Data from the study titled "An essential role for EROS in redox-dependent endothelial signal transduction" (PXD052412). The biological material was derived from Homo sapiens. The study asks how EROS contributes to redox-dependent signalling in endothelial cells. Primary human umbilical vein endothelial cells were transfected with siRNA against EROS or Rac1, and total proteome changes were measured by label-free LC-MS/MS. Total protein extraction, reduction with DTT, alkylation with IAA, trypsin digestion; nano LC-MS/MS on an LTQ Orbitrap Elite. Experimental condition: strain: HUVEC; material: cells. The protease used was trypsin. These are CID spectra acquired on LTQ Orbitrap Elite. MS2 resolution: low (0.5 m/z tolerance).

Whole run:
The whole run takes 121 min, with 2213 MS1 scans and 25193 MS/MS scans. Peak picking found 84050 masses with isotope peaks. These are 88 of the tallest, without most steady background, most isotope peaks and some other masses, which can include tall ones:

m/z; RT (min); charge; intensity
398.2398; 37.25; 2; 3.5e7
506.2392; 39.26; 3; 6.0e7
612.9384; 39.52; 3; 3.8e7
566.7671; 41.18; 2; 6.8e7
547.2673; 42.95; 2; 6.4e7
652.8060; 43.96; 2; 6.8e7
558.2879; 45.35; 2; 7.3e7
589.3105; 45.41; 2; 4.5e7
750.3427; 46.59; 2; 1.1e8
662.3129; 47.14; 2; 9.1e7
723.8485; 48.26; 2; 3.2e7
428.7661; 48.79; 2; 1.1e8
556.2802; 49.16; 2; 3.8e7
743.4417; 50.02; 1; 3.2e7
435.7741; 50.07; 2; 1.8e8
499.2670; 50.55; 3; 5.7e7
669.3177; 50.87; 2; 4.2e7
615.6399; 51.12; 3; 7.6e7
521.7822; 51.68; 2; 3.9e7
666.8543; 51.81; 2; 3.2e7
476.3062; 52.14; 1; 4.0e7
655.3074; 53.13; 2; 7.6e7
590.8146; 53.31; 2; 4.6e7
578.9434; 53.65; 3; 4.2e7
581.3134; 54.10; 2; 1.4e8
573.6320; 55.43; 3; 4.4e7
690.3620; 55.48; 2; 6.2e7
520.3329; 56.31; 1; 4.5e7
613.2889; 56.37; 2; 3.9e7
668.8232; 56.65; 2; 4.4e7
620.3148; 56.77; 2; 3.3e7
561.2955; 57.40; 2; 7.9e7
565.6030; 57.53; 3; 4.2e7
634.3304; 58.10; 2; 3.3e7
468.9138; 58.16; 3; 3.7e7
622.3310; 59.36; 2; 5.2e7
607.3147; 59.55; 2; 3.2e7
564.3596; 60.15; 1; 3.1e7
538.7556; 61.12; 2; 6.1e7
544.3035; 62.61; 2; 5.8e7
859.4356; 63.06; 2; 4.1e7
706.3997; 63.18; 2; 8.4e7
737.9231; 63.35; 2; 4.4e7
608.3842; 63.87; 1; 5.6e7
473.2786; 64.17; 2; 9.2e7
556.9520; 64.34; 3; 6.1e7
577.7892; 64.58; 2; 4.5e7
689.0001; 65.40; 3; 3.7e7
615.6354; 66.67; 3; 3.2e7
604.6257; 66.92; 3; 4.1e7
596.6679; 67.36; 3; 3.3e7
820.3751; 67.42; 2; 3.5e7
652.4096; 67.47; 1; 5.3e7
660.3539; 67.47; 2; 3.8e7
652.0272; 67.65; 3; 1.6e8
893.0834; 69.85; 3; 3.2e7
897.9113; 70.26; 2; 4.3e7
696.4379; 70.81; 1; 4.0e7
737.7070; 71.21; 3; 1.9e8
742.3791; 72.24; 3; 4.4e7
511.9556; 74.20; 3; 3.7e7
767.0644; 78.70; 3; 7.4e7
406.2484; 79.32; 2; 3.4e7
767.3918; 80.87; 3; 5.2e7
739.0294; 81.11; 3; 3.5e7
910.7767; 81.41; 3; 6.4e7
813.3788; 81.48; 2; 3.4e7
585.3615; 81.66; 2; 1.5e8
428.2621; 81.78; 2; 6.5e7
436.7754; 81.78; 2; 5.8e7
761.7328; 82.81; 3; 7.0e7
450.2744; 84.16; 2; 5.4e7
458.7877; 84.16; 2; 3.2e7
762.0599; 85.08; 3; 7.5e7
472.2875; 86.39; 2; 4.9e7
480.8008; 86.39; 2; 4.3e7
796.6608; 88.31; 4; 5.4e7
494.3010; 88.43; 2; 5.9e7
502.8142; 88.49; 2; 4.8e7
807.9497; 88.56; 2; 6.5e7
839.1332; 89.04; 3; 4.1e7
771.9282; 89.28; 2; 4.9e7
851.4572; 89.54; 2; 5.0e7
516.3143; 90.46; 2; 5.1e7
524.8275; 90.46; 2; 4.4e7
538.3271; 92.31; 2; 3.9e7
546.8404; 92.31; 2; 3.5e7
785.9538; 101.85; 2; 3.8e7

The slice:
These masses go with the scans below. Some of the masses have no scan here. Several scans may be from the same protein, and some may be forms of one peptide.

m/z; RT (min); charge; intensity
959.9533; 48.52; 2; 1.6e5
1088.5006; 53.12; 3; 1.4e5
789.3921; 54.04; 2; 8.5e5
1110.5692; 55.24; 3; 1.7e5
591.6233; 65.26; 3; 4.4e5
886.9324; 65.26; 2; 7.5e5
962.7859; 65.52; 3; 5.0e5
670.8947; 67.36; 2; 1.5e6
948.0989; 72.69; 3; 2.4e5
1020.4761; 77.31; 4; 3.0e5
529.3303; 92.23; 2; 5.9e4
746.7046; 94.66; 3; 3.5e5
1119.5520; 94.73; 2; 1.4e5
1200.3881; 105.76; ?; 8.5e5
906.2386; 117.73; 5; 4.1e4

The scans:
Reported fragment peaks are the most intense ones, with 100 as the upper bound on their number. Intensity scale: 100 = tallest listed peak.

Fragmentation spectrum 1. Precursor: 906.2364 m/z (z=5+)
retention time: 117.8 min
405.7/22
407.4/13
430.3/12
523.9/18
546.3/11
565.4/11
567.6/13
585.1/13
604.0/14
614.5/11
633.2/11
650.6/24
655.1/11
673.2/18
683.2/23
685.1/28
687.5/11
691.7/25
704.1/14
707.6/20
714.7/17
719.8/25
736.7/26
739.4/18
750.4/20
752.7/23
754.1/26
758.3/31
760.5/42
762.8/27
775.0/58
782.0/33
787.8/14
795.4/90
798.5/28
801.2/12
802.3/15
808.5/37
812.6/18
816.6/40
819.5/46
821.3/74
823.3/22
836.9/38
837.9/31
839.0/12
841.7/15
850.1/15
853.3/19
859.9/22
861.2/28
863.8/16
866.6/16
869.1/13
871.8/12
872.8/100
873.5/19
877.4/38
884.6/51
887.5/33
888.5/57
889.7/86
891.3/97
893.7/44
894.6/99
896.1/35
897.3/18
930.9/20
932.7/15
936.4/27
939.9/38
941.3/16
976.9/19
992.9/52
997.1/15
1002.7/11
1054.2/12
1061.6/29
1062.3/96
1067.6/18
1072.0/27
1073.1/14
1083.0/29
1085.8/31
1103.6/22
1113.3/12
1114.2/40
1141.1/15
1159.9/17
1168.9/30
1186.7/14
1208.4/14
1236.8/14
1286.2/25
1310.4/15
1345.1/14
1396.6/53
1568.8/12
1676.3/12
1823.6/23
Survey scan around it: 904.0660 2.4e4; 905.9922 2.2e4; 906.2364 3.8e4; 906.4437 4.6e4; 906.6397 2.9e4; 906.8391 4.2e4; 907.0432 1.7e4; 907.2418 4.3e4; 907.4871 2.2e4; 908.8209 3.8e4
Sequence: no reliable match

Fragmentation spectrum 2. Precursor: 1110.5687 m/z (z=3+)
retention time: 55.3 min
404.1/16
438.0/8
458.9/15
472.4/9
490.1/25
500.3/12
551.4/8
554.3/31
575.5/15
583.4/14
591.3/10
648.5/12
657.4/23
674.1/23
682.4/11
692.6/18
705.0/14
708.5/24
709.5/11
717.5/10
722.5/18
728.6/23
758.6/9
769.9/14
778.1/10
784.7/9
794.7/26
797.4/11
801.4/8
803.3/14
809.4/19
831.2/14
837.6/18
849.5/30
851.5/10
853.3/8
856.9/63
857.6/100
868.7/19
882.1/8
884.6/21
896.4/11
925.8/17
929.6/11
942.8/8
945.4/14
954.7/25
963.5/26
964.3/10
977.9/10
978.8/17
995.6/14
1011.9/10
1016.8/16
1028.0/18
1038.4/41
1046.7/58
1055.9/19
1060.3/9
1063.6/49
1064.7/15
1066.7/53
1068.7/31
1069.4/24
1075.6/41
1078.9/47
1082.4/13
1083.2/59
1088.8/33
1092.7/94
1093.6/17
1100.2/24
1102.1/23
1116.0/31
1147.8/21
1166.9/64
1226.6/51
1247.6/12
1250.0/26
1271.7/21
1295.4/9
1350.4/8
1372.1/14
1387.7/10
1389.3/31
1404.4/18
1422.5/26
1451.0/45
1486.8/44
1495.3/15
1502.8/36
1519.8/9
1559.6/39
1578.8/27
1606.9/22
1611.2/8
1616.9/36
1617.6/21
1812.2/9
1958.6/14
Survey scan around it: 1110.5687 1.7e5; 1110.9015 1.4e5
Sequence: APQQQPPPQQPPPPQPPPQQPPPPPSYSPAR at M+1
Estimated confidence: speculative, 20%
Alternatives: APQQQPPPQQPPPPQPPPQ(+0.98)QPPPPPSYSPAR - speculative, 15%; APQQQPPPQQPPPPQPPPQQ(+0.98)PPPPPSYSPAR - speculative, 10%; something else - tentative, 55%
Peak annotations, assuming the first: {"b16++": 857.6, "y16++": 856.9, "y20++": 1066.7, "b15+": 1616.9, "y10+": 1068.7, "b18++": 954.7, "y11++": 583.4, "b10-H2O+ or b20++": 1082.4}

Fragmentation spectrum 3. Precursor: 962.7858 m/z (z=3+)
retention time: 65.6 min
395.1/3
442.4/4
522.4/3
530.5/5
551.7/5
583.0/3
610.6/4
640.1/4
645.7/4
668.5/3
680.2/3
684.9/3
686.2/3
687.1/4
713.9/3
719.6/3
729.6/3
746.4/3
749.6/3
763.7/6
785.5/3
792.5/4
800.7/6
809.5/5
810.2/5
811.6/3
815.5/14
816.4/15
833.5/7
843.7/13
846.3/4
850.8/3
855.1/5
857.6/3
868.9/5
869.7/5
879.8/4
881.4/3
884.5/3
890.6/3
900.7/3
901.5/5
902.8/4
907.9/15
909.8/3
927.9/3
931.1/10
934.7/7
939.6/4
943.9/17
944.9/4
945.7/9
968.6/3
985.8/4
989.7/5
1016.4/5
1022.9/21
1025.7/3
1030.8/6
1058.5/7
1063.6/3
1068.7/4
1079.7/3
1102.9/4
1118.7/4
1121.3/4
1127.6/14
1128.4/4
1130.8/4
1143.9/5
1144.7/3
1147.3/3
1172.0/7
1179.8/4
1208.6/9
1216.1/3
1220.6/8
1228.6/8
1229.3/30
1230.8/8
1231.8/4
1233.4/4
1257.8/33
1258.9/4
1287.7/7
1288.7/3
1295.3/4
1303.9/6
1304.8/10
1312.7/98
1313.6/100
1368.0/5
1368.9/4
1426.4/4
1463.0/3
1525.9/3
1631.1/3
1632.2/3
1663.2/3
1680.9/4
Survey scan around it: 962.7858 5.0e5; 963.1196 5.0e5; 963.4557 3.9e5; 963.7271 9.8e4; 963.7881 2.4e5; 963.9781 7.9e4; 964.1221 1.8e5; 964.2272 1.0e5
Sequence: VVGDREN(+0.98)GSDNLPSSAGSGDKPLSDPAPF
Estimated confidence: good, 85%
Alternatives: VVGDRENGSDN(+0.98)LPSSAGSGDKPLSDPAPF - speculative, 5%
Localization is not certain.
Peak annotations, assuming the first: {"b27++": 1312.7, "b12+": 1257.8, "b21++": 1022.9, "b11-NH3+ or b23++": 1127.6, "y17++": 815.5, "y8+": 843.7, "b25++": 1228.6, "y12+": 1230.8, "y13+": 1287.7, "y11+": 1143.9, "y12+ isotope": 1231.8, "y13+ isotope": 1288.7}

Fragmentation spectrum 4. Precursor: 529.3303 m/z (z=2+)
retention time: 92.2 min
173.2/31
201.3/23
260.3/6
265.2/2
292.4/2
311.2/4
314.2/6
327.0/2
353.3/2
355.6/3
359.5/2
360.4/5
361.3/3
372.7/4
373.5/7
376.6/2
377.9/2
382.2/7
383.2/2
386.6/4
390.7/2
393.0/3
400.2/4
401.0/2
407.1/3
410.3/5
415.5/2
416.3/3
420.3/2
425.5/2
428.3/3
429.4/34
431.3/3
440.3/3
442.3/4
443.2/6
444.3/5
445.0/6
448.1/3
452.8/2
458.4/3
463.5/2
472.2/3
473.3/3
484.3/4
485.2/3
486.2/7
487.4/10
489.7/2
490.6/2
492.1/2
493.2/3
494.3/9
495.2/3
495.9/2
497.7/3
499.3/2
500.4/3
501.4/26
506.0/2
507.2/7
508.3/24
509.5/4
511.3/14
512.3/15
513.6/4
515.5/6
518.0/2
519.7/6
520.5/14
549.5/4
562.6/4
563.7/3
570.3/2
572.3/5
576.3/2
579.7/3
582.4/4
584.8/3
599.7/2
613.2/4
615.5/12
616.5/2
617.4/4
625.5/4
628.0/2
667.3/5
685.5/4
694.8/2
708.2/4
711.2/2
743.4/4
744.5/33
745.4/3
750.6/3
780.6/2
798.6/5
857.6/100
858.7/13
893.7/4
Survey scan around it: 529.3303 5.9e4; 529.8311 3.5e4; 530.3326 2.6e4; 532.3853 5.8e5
Sequence: SILEELLLK
Estimated confidence: firm, 99%
Peak annotations: {"y7+": 857.6, "y7++": 429.4, "y6+": 744.5, "a2+": 173.2, "b2+": 201.3, "prec-H2O++": 520.5, "y7+ isotope": 858.7, "y5+": 615.5, "b4+": 443.2, "b3+": 314.2, "y2+": 260.3, "b7+": 798.6, "b5+": 572.3, "b6+": 685.5, "y6+ isotope": 745.4, "y5+ isotope": 616.5}

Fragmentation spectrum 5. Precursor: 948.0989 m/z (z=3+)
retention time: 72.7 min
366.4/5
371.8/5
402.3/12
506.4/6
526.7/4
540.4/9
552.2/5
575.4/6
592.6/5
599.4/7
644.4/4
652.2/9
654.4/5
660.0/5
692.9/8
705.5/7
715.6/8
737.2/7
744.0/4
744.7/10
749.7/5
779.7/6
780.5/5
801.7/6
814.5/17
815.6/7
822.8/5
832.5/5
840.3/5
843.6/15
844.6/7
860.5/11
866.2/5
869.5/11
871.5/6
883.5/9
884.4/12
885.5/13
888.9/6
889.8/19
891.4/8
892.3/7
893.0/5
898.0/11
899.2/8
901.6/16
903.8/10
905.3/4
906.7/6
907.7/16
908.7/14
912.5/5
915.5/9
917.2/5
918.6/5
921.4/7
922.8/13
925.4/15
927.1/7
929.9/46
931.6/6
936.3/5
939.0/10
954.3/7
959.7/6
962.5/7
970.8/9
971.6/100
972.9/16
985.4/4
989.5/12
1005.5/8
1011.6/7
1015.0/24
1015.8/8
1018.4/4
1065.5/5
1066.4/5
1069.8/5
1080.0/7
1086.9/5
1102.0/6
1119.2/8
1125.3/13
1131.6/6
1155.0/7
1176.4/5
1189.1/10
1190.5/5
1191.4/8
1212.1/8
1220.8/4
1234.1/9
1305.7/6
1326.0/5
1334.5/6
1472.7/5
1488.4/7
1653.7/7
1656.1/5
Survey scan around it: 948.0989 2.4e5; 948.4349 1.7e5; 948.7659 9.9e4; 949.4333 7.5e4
Sequence: DQELAQESPPGMAGVEN(+0.98)EDEAELNLR
Estimated confidence: fair, 80%
Alternatives: something else - speculative, 20%
Peak annotations: {"y18++": 971.6, "y19++": 1015.0, "b7+": 814.5, "b8+": 901.6, "y17++": 922.8, "b8-NH3+": 884.4, "y3+": 402.3, "y13++": 744.7, "b8-H2O+": 883.5, "b5-NH3+": 540.4, "y6+": 715.6, "b7+ isotope": 815.6, "y8+": 959.7, "y5+": 644.4}

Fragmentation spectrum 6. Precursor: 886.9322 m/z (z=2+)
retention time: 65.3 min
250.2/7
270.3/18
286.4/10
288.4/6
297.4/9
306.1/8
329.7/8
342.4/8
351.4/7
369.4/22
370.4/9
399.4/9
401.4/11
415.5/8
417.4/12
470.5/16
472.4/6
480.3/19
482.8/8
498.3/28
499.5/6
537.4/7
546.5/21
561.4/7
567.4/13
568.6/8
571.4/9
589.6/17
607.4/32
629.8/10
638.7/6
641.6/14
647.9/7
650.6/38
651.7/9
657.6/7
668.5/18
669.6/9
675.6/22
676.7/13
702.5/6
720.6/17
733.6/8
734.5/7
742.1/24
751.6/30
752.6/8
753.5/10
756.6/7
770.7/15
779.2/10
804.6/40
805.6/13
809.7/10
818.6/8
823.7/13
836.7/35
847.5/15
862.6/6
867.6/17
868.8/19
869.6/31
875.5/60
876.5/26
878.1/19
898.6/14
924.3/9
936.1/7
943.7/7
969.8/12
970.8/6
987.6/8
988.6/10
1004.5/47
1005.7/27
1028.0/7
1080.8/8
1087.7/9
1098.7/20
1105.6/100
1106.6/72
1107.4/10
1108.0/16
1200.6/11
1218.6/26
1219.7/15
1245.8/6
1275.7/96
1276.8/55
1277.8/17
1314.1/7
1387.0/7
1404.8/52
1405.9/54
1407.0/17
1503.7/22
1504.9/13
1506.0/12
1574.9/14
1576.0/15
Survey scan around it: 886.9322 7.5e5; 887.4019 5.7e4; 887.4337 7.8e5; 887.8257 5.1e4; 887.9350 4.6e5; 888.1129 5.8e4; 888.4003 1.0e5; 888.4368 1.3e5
Sequence: TPAVEGLTEAEEEELR
Estimated confidence: firm, 99%
Peak annotations: {"y9+": 1105.6, "y11+": 1275.7, "y9+ isotope": 1106.6, "y7+": 875.5, "y11+ isotope": 1276.8, "y12+ isotope": 1405.9, "y12+": 1404.8, "y8+": 1004.5, "y6+": 804.6, "b7-H2O+": 650.6, "y15++": 836.7, "b8-H2O+": 751.6, "b5+": 498.3, "y7+ isotope": 876.5, "y10+": 1218.6, "y5+": 675.6, "y13+": 1503.7, "b4+": 369.4, "y4+": 546.5, "b11+": 1098.7, "b5-H2O+": 480.3, "prec-H2O++": 878.1, "b7+": 668.5, "b3+": 270.3, "a5+": 470.5, "y10+ isotope": 1219.7, "y14+ isotope": 1576.0, "y14+": 1574.9, "b9+": 898.6, "y13+ isotope": 1504.9, "y6+ isotope": 805.6, "y3+": 417.4, "y10-H2O+": 1200.6, "b7-H2O+ isotope": 651.7, "b7+ isotope": 669.6, "y3-H2O+": 399.4, "y8-NH3+": 987.6, "b6-H2O+": 537.4, "b4-H2O+": 351.4, "y11++": 638.7, "y2+": 288.4}

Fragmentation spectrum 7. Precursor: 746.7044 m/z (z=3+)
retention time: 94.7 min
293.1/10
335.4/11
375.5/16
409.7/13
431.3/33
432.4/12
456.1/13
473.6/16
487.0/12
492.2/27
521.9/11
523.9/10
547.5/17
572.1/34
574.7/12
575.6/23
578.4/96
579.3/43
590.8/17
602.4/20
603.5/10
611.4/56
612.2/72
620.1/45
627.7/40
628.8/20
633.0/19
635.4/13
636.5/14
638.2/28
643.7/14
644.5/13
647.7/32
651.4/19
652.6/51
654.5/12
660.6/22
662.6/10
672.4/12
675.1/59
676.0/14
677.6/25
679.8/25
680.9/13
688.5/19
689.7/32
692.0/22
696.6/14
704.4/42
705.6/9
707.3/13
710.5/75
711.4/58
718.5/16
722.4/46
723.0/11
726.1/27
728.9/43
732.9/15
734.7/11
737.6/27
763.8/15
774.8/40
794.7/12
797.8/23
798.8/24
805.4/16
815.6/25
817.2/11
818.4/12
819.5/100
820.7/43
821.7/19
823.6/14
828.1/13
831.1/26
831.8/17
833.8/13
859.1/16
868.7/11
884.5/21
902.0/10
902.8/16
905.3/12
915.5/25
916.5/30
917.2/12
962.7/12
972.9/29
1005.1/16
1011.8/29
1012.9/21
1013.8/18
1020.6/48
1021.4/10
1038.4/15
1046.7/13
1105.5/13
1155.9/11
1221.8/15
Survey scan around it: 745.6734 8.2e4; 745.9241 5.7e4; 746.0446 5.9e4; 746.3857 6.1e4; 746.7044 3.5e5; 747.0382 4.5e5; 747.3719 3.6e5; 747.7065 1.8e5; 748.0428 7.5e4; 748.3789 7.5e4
Sequence: VVPLNQSFQENYAGIFHFQ
Estimated confidence: firm, 99%
Peak annotations: {"y7+": 819.5, "y4+": 578.4, "b12++": 710.5, "y17++": 1020.6, "b11-H2O++": 620.1, "y4+ isotope": 579.3, "y7+ isotope": 820.7, "b14++": 774.8, "b10++": 572.1, "y3+": 431.3, "b15++": 831.1, "y11++": 677.6, "y15++": 915.5, "b6+": 651.4, "b18++": 1046.7, "y13++": 794.7, "y3+ isotope": 432.4}

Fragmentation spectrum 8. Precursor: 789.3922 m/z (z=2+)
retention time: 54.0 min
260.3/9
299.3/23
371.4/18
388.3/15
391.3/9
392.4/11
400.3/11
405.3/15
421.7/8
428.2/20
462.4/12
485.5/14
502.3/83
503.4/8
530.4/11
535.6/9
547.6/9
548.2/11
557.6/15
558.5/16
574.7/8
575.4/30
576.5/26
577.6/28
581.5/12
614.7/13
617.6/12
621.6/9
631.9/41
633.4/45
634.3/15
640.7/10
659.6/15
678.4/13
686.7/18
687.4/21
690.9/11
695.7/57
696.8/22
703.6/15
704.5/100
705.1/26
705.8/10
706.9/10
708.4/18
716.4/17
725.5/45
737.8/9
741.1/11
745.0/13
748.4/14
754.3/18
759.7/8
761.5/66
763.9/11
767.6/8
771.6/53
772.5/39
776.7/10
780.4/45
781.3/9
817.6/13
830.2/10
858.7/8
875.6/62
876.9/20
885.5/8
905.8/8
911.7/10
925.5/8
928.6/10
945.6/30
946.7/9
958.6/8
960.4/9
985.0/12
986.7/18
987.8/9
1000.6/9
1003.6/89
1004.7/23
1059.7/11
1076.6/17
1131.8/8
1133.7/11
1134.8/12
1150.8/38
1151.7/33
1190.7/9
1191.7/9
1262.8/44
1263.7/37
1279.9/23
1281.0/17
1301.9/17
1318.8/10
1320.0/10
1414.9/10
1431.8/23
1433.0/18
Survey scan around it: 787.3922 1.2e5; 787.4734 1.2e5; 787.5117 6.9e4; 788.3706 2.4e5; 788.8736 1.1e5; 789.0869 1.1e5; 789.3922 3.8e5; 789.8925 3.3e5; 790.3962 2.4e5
Sequence: AVQEFQNQMNQLK
Estimated confidence: firm, 99%
Peak annotations: {"y11++": 704.5, "y8+": 1003.6, "y4+ or y8++": 502.3, "y6+": 761.5, "y7+": 875.6, "y5+": 633.4, "prec-H2O++": 780.4, "y9+": 1150.8, "y9+ isotope": 1151.7, "b8+": 945.6, "b5+": 575.4, "b12+": 1431.8, "y8+ isotope": 1004.7, "y10+": 1279.9, "b3+": 299.3, "b4+": 428.2, "b12+ isotope": 1433.0, "y3-NH3+": 371.4, "b9+": 1076.6, "y10+ isotope": 1281.0, "y3+": 388.3, "y5+ isotope": 634.3, "b6+": 703.6, "b7+": 817.6, "a4+": 400.3, "b11+": 1318.8, "b11+ isotope": 1320.0, "y10++": 640.7, "b10+": 1190.7, "y2+": 260.3, "b8+ isotope": 946.7}

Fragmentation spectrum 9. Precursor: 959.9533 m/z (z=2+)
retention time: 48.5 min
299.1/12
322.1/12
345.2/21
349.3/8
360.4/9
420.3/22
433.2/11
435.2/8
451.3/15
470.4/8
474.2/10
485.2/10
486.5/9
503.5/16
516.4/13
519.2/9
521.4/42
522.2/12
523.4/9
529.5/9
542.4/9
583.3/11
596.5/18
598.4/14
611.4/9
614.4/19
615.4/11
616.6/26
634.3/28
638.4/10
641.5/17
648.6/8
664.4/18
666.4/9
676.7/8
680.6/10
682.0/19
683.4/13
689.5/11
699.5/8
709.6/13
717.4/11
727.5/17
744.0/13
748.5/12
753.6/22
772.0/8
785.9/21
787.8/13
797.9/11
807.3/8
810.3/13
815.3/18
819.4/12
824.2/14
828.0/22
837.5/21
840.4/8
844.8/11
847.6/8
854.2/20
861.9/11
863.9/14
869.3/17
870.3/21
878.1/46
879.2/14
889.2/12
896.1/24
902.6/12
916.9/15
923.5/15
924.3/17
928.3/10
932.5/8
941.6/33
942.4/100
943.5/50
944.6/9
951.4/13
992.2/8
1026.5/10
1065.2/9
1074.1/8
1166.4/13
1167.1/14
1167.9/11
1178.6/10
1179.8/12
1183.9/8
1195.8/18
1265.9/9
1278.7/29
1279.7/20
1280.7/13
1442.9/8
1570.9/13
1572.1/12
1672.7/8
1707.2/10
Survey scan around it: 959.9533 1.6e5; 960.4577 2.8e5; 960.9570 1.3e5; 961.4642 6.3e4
Sequence: LVSGMQHPGSAGGVYETTQ
Estimated confidence: speculative, 35%
Alternatives: something else - fair, 65%
Peak annotations: {"b18-H2O++": 878.1, "b14+": 1278.7, "b6+": 616.6, "b7+": 753.6, "y8-NH3+": 837.5, "b14+ isotope": 1279.7, "y17++ or y8+": 854.2, "y5+": 641.5, "b6-H2O+": 598.4, "b16+": 1570.9, "b13+": 1179.8, "b5-H2O+": 470.4, "y3+": 349.3}

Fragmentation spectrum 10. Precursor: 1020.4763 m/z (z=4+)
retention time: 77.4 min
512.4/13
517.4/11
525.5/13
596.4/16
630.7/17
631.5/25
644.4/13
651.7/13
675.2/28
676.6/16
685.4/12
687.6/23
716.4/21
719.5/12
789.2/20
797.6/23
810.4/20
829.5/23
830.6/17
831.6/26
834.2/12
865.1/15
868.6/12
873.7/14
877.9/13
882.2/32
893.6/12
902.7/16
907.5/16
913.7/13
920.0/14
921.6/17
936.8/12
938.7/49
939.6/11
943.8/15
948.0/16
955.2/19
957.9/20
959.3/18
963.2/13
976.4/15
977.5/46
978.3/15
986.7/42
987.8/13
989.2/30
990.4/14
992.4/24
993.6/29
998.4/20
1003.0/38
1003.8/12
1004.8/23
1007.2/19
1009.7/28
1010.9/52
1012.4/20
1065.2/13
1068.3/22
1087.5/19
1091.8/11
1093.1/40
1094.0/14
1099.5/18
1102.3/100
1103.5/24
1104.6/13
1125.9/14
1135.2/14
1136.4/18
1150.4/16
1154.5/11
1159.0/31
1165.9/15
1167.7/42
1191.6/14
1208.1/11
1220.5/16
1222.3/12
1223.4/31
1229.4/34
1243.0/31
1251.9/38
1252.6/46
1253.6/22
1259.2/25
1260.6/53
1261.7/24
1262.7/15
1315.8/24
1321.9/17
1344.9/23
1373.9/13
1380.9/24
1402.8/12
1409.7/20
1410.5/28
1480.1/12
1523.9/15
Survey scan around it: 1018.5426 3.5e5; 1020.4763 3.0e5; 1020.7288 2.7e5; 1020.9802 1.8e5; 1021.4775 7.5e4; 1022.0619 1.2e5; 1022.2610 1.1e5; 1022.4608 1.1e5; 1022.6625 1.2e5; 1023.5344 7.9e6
Sequence: EQDGFTGKEEVVEQGELNATEEVWIPGEGHPESPEPK at M+1
Estimated confidence: fair, 70%
Alternatives: EQDGFTGKEEVVEQGELN(+0.98)ATEEVWIPGEGHPESPEPK - speculative, 15%; something else - speculative, 15%
Peak annotations, assuming the first: {"y20++": 1102.3, "y12+": 1260.6, "b17++": 938.7, "y9+": 977.5, "y27+++ or b18-H2O++": 986.7, "y23++": 1251.9, "b16++": 882.2, "y21++": 1159.0, "y22++": 1223.4, "y18++": 1009.7, "b9+": 992.4, "y24++": 1315.8, "y12+ isotope": 1261.7, "b25++": 1409.7, "b11+": 1220.5, "y9+ isotope": 978.3, "y13+": 1373.9}

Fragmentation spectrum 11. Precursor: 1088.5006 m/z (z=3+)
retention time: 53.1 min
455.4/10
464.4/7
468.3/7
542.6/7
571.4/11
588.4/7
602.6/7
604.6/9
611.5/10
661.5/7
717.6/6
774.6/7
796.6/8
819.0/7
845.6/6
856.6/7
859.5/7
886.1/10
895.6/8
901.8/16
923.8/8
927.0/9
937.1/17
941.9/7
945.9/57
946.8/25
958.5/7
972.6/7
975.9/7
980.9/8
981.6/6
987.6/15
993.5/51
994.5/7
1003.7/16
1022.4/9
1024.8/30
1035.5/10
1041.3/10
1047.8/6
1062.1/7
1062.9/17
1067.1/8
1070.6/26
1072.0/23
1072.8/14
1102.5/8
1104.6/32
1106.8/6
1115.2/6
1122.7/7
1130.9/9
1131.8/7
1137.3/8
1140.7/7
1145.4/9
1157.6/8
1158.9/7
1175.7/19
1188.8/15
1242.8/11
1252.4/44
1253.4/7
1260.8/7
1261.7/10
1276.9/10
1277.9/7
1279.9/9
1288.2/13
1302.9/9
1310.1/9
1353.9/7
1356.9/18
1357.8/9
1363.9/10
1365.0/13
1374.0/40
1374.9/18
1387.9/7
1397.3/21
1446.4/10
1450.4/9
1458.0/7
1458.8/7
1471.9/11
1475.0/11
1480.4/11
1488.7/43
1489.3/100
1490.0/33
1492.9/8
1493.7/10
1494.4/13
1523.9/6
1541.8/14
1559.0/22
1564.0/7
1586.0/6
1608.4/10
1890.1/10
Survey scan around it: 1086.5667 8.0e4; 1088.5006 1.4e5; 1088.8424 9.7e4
Sequence: AAGSPSSSDQDEKLPGQ(+0.98)DESTAGTSEQNDILK
Estimated confidence: tentative, 40%
Alternatives: AAGSPSSSDQDEKLPGQDESTAGTSEQNDILK at M+1 - speculative, 30%; AAGSPSSSDQ(+0.98)DEKLPGQDESTAGTSEQNDILK - speculative, 5%; something else - speculative, 25%
Peak annotations, assuming the first: {"y28++": 1489.3, "y18++": 945.9, "y28+++": 993.5, "y23++": 1252.4, "b14+": 1374.0, "y10+": 1104.6, "b22-H2O++": 1072.0, "y26++": 1397.3, "y11+": 1175.7, "b14+ isotope": 1374.9, "b14-NH3+": 1356.9, "b11+": 1003.7, "y22++": 1188.8, "y14-H2O+": 1475.0, "b13-H2O+": 1242.8, "y13+": 1363.9, "y12+": 1276.9, "b29++": 1446.4, "b14-NH3+ isotope": 1357.8, "y14+": 1492.9, "y5+": 602.6, "y25++": 1353.9, "b13+": 1260.8, "y7+": 859.5, "y12+ isotope": 1277.9, "y9+": 1047.8}

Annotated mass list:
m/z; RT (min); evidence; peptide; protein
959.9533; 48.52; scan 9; LVSGMQHPGSAGGVYETTQ (only a guess); LMAN1, if the peptide is right
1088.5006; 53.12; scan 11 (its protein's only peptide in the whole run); AAGSPSSSDQDEKLPGQ(+0.98)DESTAGTSEQNDILK (only a guess); PRRC2C, if the peptide is right (rests on one peptide)
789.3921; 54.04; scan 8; AVQEFQNQMNQLK; TOR1AIP1
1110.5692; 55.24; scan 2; APQQQPPPQQPPPPQPPPQQPPPPPSYSPAR at M+1 (only a guess); HNRNPUL1, if the peptide is right
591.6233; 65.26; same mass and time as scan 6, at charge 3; TPAVEGLTEAEEEELR; TPD52L2
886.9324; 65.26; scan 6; TPAVEGLTEAEEEELR; TPD52L2
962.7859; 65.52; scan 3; VVGDREN(+0.98)GSDNLPSSAGSGDKPLSDPAPF (site uncertain); TPD52L2
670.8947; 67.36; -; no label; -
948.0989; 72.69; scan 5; DQELAQESPPGMAGVEN(+0.98)EDEAELNLR (uncertain); NES, if the peptide is right
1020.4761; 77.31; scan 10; EQDGFTGKEEVVEQGELNATEEVWIPGEGHPESPEPK at M+1 (modification uncertain); NES
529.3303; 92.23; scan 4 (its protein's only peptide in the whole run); SILEELLLK; BMX (rests on one peptide)
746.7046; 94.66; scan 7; VVPLNQSFQENYAGIFHFQ; CAPN2
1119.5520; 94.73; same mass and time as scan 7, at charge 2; VVPLNQSFQENYAGIFHFQ; CAPN2
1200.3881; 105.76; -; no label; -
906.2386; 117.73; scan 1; no label; -

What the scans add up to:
- Scans 3 and 6: 2 peptides of Tumor protein D54 (TPD52L2, O43399). These scans cover residues 35-50 and 178-206 of its 206 residues.